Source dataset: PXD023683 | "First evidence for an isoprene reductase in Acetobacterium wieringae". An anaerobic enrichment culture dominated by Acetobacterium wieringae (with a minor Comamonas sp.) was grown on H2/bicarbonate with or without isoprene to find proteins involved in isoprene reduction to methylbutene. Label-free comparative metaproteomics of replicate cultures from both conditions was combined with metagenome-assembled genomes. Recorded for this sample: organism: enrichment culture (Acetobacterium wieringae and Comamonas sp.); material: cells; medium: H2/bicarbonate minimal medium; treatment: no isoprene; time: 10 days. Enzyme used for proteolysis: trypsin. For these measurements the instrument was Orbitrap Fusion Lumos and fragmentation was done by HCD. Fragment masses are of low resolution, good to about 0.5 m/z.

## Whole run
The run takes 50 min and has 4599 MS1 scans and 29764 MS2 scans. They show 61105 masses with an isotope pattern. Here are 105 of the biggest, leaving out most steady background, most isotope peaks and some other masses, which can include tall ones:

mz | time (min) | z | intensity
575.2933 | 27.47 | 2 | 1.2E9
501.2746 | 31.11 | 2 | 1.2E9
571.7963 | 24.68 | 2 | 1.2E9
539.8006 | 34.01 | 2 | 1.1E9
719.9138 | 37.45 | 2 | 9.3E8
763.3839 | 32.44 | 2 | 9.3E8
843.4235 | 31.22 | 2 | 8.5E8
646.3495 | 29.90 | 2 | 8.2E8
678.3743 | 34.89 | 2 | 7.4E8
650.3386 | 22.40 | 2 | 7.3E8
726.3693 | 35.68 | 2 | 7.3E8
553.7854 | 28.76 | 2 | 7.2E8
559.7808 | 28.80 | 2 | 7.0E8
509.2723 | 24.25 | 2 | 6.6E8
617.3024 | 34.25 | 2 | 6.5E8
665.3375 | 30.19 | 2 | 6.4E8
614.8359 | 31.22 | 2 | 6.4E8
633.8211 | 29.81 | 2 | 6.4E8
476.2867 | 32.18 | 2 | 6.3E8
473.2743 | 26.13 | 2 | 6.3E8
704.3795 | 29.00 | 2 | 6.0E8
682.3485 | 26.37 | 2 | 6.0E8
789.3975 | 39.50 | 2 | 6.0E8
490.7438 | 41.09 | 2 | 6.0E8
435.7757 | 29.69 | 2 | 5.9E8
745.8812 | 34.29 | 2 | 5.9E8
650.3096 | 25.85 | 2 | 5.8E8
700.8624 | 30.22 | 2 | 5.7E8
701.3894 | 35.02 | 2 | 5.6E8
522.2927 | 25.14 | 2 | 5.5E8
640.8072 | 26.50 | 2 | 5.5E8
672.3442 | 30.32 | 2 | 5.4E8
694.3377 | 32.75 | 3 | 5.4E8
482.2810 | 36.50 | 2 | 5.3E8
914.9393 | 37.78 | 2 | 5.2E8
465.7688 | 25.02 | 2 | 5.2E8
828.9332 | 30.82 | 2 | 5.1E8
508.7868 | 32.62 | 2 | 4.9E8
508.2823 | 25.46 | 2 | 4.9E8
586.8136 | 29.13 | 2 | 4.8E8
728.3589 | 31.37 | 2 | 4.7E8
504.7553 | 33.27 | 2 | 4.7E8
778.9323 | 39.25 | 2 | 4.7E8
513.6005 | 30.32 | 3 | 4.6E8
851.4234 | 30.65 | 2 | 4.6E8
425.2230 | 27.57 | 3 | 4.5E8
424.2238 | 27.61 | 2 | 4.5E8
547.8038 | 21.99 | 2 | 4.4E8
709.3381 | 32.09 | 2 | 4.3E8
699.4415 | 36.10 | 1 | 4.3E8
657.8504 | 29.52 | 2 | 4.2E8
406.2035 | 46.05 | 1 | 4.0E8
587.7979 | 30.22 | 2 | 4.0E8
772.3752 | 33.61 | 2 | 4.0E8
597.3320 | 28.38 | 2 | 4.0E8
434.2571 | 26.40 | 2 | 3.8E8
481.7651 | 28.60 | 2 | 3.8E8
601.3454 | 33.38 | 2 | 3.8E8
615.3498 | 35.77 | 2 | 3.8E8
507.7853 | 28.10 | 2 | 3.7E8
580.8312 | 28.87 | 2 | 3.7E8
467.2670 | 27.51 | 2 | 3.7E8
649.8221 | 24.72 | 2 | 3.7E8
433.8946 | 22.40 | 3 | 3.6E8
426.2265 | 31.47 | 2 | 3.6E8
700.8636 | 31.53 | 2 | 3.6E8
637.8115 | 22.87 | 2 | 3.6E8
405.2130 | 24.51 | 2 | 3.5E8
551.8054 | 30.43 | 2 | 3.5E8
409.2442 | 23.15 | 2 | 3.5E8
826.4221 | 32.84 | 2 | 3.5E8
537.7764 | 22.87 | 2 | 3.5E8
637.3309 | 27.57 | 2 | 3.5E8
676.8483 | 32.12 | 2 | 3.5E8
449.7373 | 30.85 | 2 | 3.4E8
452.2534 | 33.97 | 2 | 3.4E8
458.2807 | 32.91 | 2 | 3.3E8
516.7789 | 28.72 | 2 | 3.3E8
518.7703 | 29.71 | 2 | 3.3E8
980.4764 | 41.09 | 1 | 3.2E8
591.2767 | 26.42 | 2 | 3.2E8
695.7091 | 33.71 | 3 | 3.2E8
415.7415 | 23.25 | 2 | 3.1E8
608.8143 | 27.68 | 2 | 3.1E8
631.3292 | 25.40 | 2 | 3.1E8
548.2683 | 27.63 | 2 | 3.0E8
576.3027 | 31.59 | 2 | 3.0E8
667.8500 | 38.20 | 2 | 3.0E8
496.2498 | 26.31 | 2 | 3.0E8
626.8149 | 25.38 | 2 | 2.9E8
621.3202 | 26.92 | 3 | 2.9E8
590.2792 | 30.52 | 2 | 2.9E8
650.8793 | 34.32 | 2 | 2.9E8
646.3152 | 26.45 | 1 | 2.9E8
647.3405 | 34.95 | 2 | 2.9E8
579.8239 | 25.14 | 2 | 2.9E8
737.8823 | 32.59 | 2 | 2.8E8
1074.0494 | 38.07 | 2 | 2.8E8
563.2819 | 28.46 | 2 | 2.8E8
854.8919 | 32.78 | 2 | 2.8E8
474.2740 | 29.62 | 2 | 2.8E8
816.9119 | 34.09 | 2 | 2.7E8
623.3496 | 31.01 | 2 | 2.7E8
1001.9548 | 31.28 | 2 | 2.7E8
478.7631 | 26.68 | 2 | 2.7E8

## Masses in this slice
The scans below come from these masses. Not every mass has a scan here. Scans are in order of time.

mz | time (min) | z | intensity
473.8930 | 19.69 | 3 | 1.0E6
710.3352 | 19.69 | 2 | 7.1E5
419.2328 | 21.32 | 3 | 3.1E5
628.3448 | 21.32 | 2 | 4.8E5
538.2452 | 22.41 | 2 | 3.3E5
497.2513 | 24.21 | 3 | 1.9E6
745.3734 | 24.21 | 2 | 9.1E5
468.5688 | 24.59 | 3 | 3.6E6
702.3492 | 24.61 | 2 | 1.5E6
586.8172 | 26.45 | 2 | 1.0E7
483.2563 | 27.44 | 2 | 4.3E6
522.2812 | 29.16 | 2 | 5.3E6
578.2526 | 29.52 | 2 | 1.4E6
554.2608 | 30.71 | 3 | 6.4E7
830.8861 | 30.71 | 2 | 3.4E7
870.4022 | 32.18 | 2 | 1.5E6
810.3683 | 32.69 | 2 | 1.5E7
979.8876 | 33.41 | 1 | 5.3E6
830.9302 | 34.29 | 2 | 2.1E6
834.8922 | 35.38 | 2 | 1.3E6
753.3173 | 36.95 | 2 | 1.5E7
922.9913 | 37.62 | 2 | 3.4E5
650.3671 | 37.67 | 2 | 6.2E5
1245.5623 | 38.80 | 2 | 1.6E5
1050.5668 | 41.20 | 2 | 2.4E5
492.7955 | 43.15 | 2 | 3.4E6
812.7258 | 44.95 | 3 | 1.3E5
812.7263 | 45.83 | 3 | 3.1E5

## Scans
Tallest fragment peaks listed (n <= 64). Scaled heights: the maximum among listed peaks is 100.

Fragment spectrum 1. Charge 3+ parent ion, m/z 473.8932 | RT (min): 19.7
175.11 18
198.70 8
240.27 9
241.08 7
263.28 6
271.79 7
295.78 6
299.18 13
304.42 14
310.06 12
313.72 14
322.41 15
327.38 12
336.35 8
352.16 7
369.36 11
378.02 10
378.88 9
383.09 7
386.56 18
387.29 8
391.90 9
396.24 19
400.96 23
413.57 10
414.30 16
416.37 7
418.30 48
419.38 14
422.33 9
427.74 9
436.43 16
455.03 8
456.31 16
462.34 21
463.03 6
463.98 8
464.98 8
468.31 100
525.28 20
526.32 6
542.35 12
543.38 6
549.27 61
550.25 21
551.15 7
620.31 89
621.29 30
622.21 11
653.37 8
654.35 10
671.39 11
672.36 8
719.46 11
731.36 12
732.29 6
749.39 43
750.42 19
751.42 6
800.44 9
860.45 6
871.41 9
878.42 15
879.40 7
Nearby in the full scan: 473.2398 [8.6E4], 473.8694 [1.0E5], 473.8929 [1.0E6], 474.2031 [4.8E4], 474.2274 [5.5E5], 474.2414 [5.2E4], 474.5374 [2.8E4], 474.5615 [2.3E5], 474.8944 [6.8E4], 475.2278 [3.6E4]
Peptide call: RKEQEEAMNER [firm]
Explained peaks:
- y1, 175.11
- b4(2+), 271.79
- b5-H2O(2+), 327.38
- b5(2+), 336.35
- b6-H2O(2+), 391.90
- b3-H2O, 396.24
- b6(2+), 400.96
- b3, 414.30
- y3, 418.30
- y3+i, 419.38
- b7(2+), 436.43
- p-H2O(3+), 468.31
- b4-NH3, 525.28
- b4-NH3+i, 526.32
- b4, 542.35
- y4, 549.27
- y4+i, 550.25
- y5, 620.31
- y5+i, 621.29
- b5-H2O, 653.37
- b5, 671.39
- y6, 749.39
- y6+i, 750.42
- b6, 800.44
- y7-H2O, 860.45
- b7, 871.41
- y7, 878.42
- y7+i, 879.40

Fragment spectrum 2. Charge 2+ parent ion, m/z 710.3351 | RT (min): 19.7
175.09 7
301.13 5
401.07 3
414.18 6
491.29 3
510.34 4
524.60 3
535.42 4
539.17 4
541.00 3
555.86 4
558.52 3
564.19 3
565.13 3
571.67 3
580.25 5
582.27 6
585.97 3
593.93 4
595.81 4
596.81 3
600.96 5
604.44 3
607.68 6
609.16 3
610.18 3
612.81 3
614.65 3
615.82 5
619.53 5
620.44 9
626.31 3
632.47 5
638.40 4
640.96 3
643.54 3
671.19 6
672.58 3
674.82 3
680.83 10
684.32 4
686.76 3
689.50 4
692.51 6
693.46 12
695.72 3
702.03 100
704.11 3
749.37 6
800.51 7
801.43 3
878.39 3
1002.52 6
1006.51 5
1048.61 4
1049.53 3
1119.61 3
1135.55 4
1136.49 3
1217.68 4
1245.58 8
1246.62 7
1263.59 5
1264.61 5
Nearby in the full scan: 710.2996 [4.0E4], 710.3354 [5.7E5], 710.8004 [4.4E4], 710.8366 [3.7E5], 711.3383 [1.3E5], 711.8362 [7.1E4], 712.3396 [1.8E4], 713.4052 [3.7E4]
Same neutral mass as scan 1, in a different charge state and at about the same time. The peaks in common include scan 1's b3, b6, y1, y5, y6 and y7.
Peptide call: RKEQEEAMNER [firm]
Explained peaks:
- y1, 175.09
- b3, 414.18
- y5, 620.44
- y6, 749.37
- b6, 800.51
- b6+i, 801.43
- y7, 878.39
- b8, 1002.52
- y8, 1006.51
- y9, 1135.55
- y9+i, 1136.49
- y10, 1263.59
- y10+i, 1264.61

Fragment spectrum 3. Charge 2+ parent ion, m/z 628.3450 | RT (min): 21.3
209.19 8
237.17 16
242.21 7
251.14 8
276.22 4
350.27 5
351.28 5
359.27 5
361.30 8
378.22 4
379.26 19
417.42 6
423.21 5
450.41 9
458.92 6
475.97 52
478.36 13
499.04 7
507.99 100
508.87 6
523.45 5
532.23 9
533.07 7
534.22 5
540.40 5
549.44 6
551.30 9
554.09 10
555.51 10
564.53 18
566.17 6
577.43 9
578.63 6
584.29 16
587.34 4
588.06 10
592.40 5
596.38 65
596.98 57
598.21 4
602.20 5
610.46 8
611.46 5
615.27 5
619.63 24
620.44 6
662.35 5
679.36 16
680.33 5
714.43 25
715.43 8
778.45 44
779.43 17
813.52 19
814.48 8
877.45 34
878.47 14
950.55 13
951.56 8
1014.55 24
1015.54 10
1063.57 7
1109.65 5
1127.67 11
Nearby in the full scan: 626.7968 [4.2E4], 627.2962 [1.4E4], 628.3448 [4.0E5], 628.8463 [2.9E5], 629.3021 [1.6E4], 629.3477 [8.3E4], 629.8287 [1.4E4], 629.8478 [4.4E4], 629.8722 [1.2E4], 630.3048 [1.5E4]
Peptide call: KLHVVQQM(+15.99)EK [firm]
Explained peaks:
- b2, 242.21
- y2, 276.22
- b3-H2O, 361.30
- b3, 379.26
- y3, 423.21
- a4, 450.41
- b4, 478.36
- y8(2+), 507.99
- a5, 549.44
- y4, 551.30
- b9(2+) or y9-H2O(2+), 555.51
- y9(2+), 564.53
- b5, 577.43
- p-H2O(2+), 619.63
- y5-NH3, 662.35
- y5, 679.36
- y5+i, 680.33
- y6, 778.45
- y6+i, 779.43
- y7, 877.45
- y7+i, 878.47
- y8, 1014.55
- y8+i, 1015.54
- y9, 1127.67

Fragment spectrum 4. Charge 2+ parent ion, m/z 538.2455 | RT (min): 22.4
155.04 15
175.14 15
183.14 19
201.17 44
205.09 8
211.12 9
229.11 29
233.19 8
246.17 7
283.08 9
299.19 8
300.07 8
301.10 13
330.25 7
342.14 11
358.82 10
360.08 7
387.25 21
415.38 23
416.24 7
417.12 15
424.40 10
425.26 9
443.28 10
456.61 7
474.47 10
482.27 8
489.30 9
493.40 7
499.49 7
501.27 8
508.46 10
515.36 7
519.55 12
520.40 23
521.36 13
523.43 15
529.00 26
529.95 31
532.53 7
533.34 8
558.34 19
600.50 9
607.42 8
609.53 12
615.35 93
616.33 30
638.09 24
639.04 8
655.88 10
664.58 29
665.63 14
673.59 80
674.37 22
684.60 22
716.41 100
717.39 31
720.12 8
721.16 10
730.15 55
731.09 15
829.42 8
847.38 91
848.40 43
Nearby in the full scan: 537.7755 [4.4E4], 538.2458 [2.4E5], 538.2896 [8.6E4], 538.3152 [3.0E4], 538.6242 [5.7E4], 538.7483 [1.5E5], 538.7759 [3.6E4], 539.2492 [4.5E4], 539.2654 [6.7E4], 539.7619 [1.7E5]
Peptide call: EVMTGGNPDR [firm]
Explained peaks:
- y1, 175.14
- a2, 201.17
- b2-H2O, 211.12
- b2, 229.11
- y6-H2O(2+), 299.19
- b3-H2O, 342.14
- y7(2+), 358.82
- b3, 360.08
- y3, 387.25
- y8(2+), 424.40
- b4-H2O, 443.28
- y4, 501.27
- y5, 558.34
- y6, 615.35
- y6+i, 616.33
- y7, 716.41
- y7+i, 717.39
- y8-H2O, 829.42
- y8, 847.38
- y8+i, 848.40

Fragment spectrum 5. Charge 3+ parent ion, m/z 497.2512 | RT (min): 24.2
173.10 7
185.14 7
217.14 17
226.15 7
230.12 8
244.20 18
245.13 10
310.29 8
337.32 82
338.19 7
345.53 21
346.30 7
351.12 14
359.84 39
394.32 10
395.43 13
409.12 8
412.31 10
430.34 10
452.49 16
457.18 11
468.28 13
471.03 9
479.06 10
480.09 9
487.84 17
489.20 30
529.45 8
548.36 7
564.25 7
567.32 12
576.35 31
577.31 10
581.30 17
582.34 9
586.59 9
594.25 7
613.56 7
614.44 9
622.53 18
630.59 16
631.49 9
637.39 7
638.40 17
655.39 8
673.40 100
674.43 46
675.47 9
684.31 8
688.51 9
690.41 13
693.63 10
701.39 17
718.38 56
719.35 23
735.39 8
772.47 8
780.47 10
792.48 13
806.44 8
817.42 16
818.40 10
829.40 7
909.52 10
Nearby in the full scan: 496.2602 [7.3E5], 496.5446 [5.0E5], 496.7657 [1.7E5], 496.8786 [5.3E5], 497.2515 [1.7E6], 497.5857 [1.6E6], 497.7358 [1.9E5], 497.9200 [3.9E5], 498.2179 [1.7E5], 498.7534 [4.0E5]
Peptide call: NDTHIHVPSGSTPK [firm]
Explained peaks:
- y3(2+), 173.10
- b2, 230.12
- y2, 244.20
- y7(2+), 337.32
- b6(2+), 359.84
- b4, 468.28
- y5, 489.20
- y6, 576.35
- y6+i, 577.31
- b5, 581.30
- y7-H2O, 655.39
- y7, 673.40
- y7+i, 674.43
- y13(2+), 688.51
- a6, 690.41
- b6, 718.38
- b6+i, 719.35
- y8, 772.47
- b7, 817.42
- b7+i, 818.40
- y9, 909.52

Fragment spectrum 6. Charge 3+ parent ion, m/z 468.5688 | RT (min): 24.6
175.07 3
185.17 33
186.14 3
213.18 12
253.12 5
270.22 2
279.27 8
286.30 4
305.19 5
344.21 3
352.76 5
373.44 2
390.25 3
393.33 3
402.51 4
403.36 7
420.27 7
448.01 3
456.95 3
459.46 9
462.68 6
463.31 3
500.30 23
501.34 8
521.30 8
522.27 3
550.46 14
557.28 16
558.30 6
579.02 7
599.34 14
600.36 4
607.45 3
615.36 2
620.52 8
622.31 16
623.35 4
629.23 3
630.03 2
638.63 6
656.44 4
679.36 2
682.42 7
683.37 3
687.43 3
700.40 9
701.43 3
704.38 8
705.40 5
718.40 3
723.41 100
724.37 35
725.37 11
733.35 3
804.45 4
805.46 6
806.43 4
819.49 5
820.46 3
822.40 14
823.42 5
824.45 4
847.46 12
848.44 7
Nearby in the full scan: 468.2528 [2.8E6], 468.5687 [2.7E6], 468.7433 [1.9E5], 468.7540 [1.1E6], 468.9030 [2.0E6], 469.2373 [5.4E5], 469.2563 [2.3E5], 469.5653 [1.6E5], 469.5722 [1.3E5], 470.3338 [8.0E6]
Peptide call: LRDDVTFHDGTK [firm]
Explained peaks:
- b2, 270.22
- y3, 305.19
- y6(2+), 352.76
- y4, 420.27
- b4, 500.30
- b4+i, 501.34
- b9(2+), 550.46
- y5, 557.28
- y5+i, 558.30
- b5, 599.34
- b5+i, 600.36
- b6-H2O, 682.42
- b6, 700.40
- b6+i, 701.43
- y6, 704.38
- y7, 805.46
- b7, 847.46
- b7+i, 848.44

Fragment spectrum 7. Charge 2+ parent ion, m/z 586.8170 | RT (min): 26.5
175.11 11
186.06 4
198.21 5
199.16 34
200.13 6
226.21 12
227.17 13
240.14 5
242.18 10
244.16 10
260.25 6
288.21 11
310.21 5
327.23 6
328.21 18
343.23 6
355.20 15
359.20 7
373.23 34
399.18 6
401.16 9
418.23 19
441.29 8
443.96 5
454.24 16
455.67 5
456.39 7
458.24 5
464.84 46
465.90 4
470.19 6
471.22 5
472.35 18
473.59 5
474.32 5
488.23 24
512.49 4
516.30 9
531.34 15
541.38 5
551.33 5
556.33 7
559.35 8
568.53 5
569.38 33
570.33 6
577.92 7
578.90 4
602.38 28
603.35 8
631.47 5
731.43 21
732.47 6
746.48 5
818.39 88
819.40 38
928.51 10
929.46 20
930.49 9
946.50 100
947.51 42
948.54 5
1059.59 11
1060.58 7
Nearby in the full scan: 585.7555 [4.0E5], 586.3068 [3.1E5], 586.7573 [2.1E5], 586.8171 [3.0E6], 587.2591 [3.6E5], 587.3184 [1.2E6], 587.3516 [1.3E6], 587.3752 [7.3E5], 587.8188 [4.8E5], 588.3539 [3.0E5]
Peptide call: ILQSEAINER [firm]
Explained peaks:
- y1, 175.11
- a2, 199.16
- b2, 227.17
- a3, 327.23
- b3, 355.20
- y3-NH3, 401.16
- y3, 418.23
- y8-H2O(2+), 464.84
- y4, 531.34
- p-H2O(2+), 577.92
- y5, 602.38
- y5+i, 603.35
- y6, 731.43
- y6+i, 732.47
- y7, 818.39
- y7+i, 819.40
- y8-H2O, 928.51
- y8-NH3, 929.46
- y8-NH3+i, 930.49
- y8, 946.50
- y8+i, 947.51
- y9, 1059.59
- y9+i, 1060.58

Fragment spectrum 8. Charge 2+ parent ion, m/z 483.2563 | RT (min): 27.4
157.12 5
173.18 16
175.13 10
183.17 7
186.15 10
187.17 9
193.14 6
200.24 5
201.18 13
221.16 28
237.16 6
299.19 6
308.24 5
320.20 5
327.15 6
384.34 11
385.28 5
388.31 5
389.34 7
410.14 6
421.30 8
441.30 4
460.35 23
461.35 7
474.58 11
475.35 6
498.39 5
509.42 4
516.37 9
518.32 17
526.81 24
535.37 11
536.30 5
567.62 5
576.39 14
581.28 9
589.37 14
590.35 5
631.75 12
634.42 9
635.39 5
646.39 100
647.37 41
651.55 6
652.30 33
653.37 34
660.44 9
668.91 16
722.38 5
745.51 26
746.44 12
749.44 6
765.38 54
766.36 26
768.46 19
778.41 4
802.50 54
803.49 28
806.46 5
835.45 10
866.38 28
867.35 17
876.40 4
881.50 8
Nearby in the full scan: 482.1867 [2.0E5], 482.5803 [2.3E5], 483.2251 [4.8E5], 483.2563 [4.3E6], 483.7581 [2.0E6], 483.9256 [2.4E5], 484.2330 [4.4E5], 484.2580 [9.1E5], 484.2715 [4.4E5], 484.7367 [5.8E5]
Peptide call: YGVGEATIR [firm]
Explained peaks:
- y1-H2O, 157.12
- y1, 175.13
- a2, 193.14
- b2, 221.16
- b3, 320.20
- y3, 389.34
- y4, 460.35
- y4+i, 461.35
- p-H2O(2+), 474.58
- y5, 589.37
- y5+i, 590.35
- y6, 646.39
- y6+i, 647.37
- b7-H2O, 660.44
- y7, 745.51
- y7+i, 746.44
- y8, 802.50
- y8+i, 803.49

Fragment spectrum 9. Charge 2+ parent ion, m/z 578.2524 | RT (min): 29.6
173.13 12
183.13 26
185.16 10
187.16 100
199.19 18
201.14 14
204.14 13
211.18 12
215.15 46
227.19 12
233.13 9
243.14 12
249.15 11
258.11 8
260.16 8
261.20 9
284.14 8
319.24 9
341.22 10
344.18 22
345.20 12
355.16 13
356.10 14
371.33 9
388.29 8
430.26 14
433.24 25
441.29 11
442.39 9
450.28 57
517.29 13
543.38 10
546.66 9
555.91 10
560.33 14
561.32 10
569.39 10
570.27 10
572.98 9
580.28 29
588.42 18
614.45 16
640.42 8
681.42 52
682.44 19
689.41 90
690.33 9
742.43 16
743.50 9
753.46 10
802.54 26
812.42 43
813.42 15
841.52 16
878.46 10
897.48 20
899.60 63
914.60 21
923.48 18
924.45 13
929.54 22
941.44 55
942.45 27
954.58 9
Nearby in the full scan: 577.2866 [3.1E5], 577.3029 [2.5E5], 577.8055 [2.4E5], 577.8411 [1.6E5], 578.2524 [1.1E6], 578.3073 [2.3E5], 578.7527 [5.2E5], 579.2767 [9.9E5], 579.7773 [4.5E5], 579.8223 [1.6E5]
Peptide call: DVEMTFNDGK [firm]
Explained peaks:
- a2, 187.16
- y2, 204.14
- b2, 215.15
- y3, 319.24
- y6(2+), 341.22
- b3, 344.18
- y4, 433.24
- p-H2O(2+), 569.39
- y5, 580.28
- y6, 681.42
- y6+i, 682.44
- y7, 812.42
- y7+i, 813.42
- y8, 941.44
- y8+i, 942.45

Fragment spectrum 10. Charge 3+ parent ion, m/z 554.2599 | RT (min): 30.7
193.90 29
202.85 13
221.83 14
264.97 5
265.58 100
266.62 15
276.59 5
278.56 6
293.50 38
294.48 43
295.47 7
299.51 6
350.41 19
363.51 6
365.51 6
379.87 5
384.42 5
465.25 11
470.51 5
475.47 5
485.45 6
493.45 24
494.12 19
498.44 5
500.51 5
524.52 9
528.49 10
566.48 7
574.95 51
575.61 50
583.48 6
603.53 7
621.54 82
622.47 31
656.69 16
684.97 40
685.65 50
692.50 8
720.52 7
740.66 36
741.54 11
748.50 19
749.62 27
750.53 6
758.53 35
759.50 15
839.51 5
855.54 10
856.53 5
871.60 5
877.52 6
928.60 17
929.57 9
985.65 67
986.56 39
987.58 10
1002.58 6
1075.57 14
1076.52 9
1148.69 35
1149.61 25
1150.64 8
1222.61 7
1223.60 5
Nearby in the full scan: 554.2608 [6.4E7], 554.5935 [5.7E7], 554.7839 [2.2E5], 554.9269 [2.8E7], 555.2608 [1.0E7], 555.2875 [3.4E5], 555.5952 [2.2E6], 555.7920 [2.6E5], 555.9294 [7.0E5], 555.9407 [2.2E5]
Peptide call: YEGYYGGIHPTEFK [firm]
Explained peaks:
- b2, 293.50
- y2, 294.48
- b3, 350.41
- y6(2+), 379.87
- y9(2+), 493.45
- y4, 524.52
- y10(2+), 574.95
- y5-H2O, 603.53
- y5, 621.54
- y5+i, 622.47
- y11(2+), 656.69
- y13(2+), 749.62
- y6, 758.53
- y6+i, 759.50
- y7, 871.60
- y8, 928.60
- y8+i, 929.57
- y9, 985.65
- y9+i, 986.56
- y10, 1148.69
- y10+i, 1149.61

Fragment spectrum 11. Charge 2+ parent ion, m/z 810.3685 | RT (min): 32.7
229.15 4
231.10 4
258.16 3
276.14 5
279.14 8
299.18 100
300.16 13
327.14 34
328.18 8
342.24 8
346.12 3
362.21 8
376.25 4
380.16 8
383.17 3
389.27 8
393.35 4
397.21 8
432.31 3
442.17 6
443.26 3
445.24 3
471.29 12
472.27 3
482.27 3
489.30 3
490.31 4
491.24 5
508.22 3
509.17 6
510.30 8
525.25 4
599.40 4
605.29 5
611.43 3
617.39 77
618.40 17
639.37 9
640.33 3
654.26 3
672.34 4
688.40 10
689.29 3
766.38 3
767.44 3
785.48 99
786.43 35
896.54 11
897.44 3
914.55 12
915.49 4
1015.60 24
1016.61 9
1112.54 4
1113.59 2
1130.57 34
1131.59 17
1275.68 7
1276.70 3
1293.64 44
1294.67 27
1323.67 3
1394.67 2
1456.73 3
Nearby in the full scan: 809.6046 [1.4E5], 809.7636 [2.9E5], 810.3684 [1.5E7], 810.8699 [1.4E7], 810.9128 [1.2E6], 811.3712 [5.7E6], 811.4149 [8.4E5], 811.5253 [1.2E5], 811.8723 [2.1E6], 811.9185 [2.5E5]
Peptide call: YYYDTEPAPMLEK [firm]
Explained peaks:
- y2-H2O, 258.16
- y2, 276.14
- a2, 299.18
- b2, 327.14
- y3, 389.27
- y7(2+), 393.35
- b3, 490.31
- y9(2+), 508.22
- y5-H2O, 599.40
- b4, 605.29
- y5, 617.39
- y5+i, 618.40
- y6, 688.40
- y7, 785.48
- y7+i, 786.43
- y8-H2O, 896.54
- y8, 914.55
- y8+i, 915.49
- y9, 1015.60
- y9+i, 1016.61
- y10-H2O, 1112.54
- y10, 1130.57
- y10+i, 1131.59
- y11-H2O, 1275.68
- y11, 1293.64
- y11+i, 1294.67
- y12, 1456.73

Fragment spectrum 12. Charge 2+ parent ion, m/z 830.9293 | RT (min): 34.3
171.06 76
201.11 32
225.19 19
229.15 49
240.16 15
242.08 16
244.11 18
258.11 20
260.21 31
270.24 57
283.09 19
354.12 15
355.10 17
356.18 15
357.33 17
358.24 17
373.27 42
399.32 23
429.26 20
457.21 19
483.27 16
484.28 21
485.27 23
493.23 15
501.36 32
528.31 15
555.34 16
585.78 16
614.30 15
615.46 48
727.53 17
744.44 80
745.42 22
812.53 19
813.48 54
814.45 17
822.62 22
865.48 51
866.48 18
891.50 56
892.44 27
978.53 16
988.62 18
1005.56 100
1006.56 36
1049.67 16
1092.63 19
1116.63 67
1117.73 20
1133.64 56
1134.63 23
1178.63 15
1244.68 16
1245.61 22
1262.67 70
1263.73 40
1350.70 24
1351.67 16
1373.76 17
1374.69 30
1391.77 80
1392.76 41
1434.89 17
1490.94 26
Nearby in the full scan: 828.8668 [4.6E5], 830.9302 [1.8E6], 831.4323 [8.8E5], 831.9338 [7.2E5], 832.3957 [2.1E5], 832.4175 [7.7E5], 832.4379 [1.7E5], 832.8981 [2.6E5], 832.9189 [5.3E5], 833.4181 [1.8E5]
Peptide call: AVVEEQNFENQLLK [firm]
Explained peaks:
- b2, 171.06
- y2, 260.21
- b3, 270.24
- y3, 373.27
- b4, 399.32
- y4-H2O, 483.27
- y4-NH3, 484.28
- y4, 501.36
- b5, 528.31
- y5, 615.46
- y6, 744.44
- y6+i, 745.42
- y7, 891.50
- y7+i, 892.44
- y8-NH3, 988.62
- y8, 1005.56
- y8+i, 1006.56
- y9-NH3, 1116.63
- y9-NH3+i, 1117.73
- y9, 1133.64
- y9+i, 1134.63
- y10-H2O, 1244.68
- y10-NH3, 1245.61
- y10, 1262.67
- y10+i, 1263.73
- y11-H2O or a12, 1373.76
- y11-NH3, 1374.69
- y11, 1391.77
- y11+i, 1392.76

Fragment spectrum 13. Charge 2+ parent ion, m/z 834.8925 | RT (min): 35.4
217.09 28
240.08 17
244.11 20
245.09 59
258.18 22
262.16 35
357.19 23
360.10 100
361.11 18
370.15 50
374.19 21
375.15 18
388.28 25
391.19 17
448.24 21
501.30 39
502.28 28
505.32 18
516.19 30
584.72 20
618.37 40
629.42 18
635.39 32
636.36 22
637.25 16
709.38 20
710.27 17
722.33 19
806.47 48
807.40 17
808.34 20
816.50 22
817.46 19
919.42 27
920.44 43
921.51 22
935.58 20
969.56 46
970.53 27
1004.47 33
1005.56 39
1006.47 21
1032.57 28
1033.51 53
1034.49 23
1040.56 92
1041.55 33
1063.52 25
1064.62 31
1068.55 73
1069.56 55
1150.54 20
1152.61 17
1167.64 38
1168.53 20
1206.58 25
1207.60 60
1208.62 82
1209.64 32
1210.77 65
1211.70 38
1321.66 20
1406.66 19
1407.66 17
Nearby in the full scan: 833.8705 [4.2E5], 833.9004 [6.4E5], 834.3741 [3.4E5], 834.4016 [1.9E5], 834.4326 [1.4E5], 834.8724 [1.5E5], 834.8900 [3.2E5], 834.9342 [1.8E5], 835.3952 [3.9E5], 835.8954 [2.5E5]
Peptide call: DEDVGIAYGMGLTAEK [firm]
Explained peaks:
- a2, 217.09
- b2, 245.09
- y2-H2O, 258.18
- b3, 360.10
- b3+i, 361.11
- y4, 448.24
- b5, 516.19
- y6, 618.37
- b6, 629.42
- y8, 806.47
- y8+i, 807.40
- b9, 920.44
- b9+i, 921.51
- y9, 969.56
- y9+i, 970.53
- b10-H2O, 1033.51
- b10-H2O+i, 1034.49
- y10, 1040.56
- y10+i, 1041.55
- y12, 1210.77
- y12+i, 1211.70

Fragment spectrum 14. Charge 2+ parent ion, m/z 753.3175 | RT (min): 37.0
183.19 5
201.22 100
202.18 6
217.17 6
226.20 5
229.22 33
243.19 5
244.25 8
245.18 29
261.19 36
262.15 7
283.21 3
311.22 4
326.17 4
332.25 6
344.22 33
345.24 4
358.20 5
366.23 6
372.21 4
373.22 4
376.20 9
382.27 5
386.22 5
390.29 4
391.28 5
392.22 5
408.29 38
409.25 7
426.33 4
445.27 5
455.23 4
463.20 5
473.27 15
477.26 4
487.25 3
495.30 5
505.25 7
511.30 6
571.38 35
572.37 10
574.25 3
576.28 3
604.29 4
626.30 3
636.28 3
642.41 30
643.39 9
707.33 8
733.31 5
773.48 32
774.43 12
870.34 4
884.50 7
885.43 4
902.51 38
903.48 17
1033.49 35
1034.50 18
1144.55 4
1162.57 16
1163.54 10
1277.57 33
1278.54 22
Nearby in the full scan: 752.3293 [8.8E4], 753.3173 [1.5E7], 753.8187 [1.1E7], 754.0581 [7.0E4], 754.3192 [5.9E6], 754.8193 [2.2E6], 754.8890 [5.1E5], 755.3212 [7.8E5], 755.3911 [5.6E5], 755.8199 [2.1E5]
Peptide call: DLDEMEMAYFNK [firm]
Explained peaks:
- a2, 201.22
- b2, 229.22
- y2-H2O, 243.19
- y2-NH3, 244.25
- y2, 261.19
- b3-H2O, 326.17
- b3, 344.22
- y3-H2O, 390.29
- y3-NH3, 391.28
- y3, 408.29
- y3+i, 409.25
- a4, 445.27
- b4-H2O, 455.23
- b4, 473.27
- y4, 571.38
- y4+i, 572.37
- a5, 576.28
- b5, 604.29
- y5, 642.41
- y5+i, 643.39
- b6, 733.31
- y6, 773.48
- y6+i, 774.43
- y7-H2O, 884.50
- y7, 902.51
- y7+i, 903.48
- y8, 1033.49
- y8+i, 1034.50
- y9-H2O, 1144.55
- y9, 1162.57
- y9+i, 1163.54
- y10, 1277.57
- y10+i, 1278.54

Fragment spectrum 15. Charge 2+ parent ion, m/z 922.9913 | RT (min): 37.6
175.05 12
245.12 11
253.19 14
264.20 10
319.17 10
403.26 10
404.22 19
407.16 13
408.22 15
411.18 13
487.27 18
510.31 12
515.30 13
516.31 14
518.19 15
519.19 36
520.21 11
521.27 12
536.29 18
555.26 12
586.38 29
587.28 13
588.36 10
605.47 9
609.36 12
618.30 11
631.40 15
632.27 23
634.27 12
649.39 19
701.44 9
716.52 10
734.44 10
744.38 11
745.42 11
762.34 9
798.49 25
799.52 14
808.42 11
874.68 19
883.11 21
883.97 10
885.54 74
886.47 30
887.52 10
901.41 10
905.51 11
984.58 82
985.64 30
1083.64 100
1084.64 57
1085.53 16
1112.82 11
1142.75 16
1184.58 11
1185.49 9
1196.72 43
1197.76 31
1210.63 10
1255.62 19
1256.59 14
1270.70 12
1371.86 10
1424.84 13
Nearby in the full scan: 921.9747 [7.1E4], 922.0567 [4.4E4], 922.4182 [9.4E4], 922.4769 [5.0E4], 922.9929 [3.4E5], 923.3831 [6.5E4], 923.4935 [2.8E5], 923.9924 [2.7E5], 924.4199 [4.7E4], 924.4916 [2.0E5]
Peptide call: QYEDLIVVSPDVGGVVR [firm]
Explained peaks:
- y1, 175.05
- a2, 264.20
- b3-H2O, 403.26
- b3-NH3, 404.22
- y5, 487.27
- b4-H2O, 518.19
- b4-NH3, 519.19
- b4-NH3+i, 520.21
- b4, 536.29
- y6, 586.38
- y6+i, 587.28
- b5-H2O, 631.40
- b5-NH3, 632.27
- b5, 649.39
- y7, 701.44
- a6, 734.44
- b6-H2O, 744.38
- b6-NH3, 745.42
- b6, 762.34
- y8, 798.49
- y8+i, 799.52
- y9, 885.54
- y9+i, 886.47
- y10, 984.58
- y10+i, 985.64
- y11, 1083.64
- y11+i, 1084.64
- y12, 1196.72
- y12+i, 1197.76
- y14, 1424.84

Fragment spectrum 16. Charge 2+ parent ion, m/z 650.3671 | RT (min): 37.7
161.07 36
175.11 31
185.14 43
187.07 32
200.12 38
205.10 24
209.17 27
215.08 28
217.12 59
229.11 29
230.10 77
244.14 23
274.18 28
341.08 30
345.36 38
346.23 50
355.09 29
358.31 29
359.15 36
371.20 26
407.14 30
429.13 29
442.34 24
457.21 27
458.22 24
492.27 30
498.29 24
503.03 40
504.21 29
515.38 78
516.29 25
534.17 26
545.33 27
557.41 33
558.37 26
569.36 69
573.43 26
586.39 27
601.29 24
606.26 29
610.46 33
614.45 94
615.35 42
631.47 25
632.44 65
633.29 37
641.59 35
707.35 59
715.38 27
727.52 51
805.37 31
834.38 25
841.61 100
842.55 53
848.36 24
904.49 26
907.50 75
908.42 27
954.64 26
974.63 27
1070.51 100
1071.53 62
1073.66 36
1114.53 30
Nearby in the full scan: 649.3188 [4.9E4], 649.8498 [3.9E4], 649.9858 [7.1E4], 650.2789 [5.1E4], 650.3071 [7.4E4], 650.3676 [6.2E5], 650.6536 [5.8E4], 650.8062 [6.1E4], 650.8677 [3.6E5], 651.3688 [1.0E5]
Peptide call: TDELNLVGIGIR [firm]
Explained peaks:
- y1, 175.11
- b2, 217.12
- y3, 345.36
- b3, 346.23
- y5-NH3, 498.29
- y5, 515.38
- y5+i, 516.29
- a5, 545.33
- b5, 573.43
- y6, 614.45
- y6+i, 615.35
- p-H2O(2+), 641.59
- y7, 727.52
- y8, 841.61
- y9, 954.64

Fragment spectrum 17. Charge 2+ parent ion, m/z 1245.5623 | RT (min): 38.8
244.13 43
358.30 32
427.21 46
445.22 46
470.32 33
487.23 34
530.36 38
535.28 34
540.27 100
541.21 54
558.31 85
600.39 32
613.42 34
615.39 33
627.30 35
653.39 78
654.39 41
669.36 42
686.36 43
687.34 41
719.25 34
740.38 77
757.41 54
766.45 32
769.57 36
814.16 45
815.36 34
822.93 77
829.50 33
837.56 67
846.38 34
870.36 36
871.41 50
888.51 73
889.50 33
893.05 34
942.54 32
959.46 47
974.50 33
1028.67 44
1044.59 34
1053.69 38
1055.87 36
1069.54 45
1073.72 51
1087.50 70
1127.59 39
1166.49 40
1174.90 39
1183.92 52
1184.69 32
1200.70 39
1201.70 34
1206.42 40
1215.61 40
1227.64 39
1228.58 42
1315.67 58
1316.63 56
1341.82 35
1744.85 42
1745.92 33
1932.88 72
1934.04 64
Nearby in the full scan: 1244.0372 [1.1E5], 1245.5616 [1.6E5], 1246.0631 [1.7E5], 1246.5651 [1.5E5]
Peptide call: ENSNISTGGDSIDFTDAIIDDYK [firm]
Explained peaks:
- b2, 244.13
- b4-H2O, 427.21
- b4, 445.22
- y4, 540.27
- b5, 558.31
- b6-H2O, 627.30
- y5, 653.39
- y5+i, 654.39
- y6, 766.45
- y7, 837.56
- y9, 1053.69
- y10, 1200.70
- y10+i, 1201.70
- y11, 1315.67
- y11+i, 1316.63
- y16, 1744.85
- y16+i, 1745.92
- y18, 1932.88
- y18+i, 1934.04

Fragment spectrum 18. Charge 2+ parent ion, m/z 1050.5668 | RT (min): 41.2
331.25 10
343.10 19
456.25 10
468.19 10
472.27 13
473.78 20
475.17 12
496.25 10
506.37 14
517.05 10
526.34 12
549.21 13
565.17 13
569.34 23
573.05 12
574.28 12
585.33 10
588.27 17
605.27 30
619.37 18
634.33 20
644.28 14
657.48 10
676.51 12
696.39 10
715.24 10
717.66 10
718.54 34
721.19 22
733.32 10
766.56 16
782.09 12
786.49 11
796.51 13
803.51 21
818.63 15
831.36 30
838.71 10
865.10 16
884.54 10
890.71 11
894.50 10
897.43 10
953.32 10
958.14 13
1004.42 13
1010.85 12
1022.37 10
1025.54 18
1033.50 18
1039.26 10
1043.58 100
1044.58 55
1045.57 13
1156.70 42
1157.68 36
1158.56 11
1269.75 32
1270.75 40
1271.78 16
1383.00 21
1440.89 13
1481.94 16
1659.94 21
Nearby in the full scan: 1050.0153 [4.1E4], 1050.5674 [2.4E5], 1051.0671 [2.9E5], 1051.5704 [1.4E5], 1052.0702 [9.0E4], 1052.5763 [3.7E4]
Peptide call: IGGDEFVILLPQTEIQEAK [firm]
Explained peaks:
- b4, 343.10
- b5, 472.27
- y4, 475.17
- y5, 588.27
- b6, 619.37
- y6, 717.66
- b7, 718.54
- a8, 803.51
- y7, 818.63
- b8, 831.36
- y9-H2O, 1025.54
- y9, 1043.58
- y9+i, 1044.58
- y10, 1156.70
- y10+i, 1157.68
- y11, 1269.75
- y12, 1383.00
- y13, 1481.94

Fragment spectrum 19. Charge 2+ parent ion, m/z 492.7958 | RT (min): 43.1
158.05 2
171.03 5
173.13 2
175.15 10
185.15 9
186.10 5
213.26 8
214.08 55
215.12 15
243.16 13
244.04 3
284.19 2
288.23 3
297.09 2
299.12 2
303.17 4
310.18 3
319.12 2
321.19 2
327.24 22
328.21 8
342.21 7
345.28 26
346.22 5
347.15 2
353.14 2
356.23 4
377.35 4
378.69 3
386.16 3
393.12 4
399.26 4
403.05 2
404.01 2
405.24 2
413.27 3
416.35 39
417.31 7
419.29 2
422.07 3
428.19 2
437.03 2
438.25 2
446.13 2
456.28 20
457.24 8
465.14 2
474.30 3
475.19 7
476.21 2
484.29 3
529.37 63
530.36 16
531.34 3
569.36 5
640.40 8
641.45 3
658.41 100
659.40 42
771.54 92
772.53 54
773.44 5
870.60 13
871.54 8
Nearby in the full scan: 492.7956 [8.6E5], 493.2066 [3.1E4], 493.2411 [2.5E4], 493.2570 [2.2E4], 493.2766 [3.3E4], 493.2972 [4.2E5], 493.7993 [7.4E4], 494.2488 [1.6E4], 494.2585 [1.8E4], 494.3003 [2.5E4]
Peptide call: (+43.01)-AVLELAGIR [fair]
Explained peaks:
- y1, 175.15
- b2, 214.08
- y2, 288.23
- b3, 327.24
- y3, 345.28
- y4-NH3, 399.26
- y4, 416.35
- y4+i, 417.31
- b4-H2O, 438.25
- b4, 456.28
- b4+i, 457.24
- y5, 529.37
- y5+i, 530.36
- b5, 569.36
- b6, 640.40
- y6, 658.41
- y6+i, 659.40
- y7, 771.54
- y7+i, 772.53
- y8, 870.60
- y8+i, 871.54

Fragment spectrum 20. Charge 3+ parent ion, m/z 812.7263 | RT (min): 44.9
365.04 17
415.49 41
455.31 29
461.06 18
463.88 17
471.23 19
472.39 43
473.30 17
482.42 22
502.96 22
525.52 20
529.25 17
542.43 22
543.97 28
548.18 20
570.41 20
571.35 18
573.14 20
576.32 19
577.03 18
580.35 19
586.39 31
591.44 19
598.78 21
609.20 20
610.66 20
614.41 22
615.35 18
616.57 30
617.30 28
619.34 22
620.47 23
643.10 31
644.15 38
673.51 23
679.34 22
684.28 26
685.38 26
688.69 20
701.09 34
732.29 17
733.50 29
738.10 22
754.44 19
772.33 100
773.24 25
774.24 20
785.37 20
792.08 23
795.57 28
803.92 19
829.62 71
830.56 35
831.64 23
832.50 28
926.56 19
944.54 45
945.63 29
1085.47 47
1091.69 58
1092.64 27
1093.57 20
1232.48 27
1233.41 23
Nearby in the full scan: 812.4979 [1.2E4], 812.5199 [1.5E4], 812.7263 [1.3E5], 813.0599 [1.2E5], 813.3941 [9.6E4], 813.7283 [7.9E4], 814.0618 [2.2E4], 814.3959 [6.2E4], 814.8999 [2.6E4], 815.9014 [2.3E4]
Peptide call: GMEHGMEPTDM(+15.99)LFDPLFLVIK [firm]
Explained peaks:
- y7(2+), 415.49
- y4-NH3 or b4, 455.31
- y4, 472.39
- y4+i, 473.30
- y5, 619.34
- b12(2+), 673.51
- b7, 772.33
- b7+i, 773.24
- y7, 829.62
- y7+i, 830.56
- y8, 944.54
- y8+i, 945.63
- b10, 1085.47
- y9, 1091.69
- y9+i, 1092.64
- b11, 1232.48
- b11+i, 1233.41

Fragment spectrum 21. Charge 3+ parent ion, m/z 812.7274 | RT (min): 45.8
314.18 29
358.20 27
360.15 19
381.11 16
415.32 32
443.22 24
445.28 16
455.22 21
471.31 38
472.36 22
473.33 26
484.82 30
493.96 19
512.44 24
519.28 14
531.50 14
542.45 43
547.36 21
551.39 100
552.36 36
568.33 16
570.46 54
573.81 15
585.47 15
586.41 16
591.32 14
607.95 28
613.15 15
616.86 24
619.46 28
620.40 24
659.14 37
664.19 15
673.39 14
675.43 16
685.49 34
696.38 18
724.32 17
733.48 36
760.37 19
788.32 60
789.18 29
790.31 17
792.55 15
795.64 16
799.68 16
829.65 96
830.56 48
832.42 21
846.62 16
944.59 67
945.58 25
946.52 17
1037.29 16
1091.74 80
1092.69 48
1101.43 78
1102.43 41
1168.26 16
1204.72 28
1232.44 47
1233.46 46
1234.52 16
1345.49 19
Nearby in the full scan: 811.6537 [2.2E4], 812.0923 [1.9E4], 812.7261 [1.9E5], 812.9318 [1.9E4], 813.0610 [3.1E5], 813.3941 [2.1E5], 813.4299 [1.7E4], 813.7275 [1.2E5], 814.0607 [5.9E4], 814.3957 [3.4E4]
The same precursor as scan 20. A modification may sit on another residue here, which would move the fragments between the two sites. Shared peaks include that scan's b11, b12(2+), y4, y5, y7, y7(2+), y8 and y9.
Peptide call: GM(+15.99)EHGMEPTDMLFDPLFLVIK [tentative]; GMEHGM(+15.99)EPTDMLFDPLFLVIK [tentative]
Explained peaks (best match):
- y7(2+), 415.32
- b8(2+) or a4, 443.22
- b4, 471.31
- y4, 472.36
- b9(2+), 493.96
- b10-H2O(2+), 542.45
- b10(2+), 551.39
- b11-H2O(2+), 607.95
- b11(2+), 616.86
- y5, 619.46
- b6, 659.14
- b12(2+), 673.39
- b7, 788.32
- b7+i, 789.18
- y7, 829.65
- y7+i, 830.56
- y8, 944.59
- y8+i, 945.58
- y9, 1091.74
- y9+i, 1092.69
- b10, 1101.43
- b10+i, 1102.43
- y10, 1204.72
- b11, 1232.44
- b11+i, 1233.46
- b12, 1345.49

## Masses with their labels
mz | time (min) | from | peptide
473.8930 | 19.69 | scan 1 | RKEQEEAMNER
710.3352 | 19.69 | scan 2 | RKEQEEAMNER
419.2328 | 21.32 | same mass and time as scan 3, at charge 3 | KLHVVQQM(+15.99)EK
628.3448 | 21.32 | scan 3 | KLHVVQQM(+15.99)EK
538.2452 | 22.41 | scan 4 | EVMTGGNPDR
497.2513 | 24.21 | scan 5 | NDTHIHVPSGSTPK
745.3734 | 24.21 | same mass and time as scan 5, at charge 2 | NDTHIHVPSGSTPK
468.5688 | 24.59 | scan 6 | LRDDVTFHDGTK
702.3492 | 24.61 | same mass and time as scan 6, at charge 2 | LRDDVTFHDGTK
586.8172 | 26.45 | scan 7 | ILQSEAINER
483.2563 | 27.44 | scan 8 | YGVGEATIR
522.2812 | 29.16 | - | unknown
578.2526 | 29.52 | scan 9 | DVEMTFNDGK
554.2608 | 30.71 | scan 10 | YEGYYGGIHPTEFK
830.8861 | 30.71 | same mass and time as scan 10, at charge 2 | YEGYYGGIHPTEFK
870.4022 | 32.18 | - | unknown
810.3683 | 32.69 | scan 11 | YYYDTEPAPMLEK
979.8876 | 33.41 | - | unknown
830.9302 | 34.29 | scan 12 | AVVEEQNFENQLLK
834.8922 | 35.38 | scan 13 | DEDVGIAYGMGLTAEK
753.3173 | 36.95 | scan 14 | DLDEMEMAYFNK
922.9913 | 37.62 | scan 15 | QYEDLIVVSPDVGGVVR
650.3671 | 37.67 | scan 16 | TDELNLVGIGIR
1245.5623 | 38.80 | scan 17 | ENSNISTGGDSIDFTDAIIDDYK
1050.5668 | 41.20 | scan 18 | IGGDEFVILLPQTEIQEAK
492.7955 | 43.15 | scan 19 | (+43.01)-AVLELAGIR (uncertain)
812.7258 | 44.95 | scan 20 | GMEHGMEPTDM(+15.99)LFDPLFLVIK
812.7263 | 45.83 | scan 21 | GM(+15.99)EHGMEPTDMLFDPLFLVIK (site uncertain)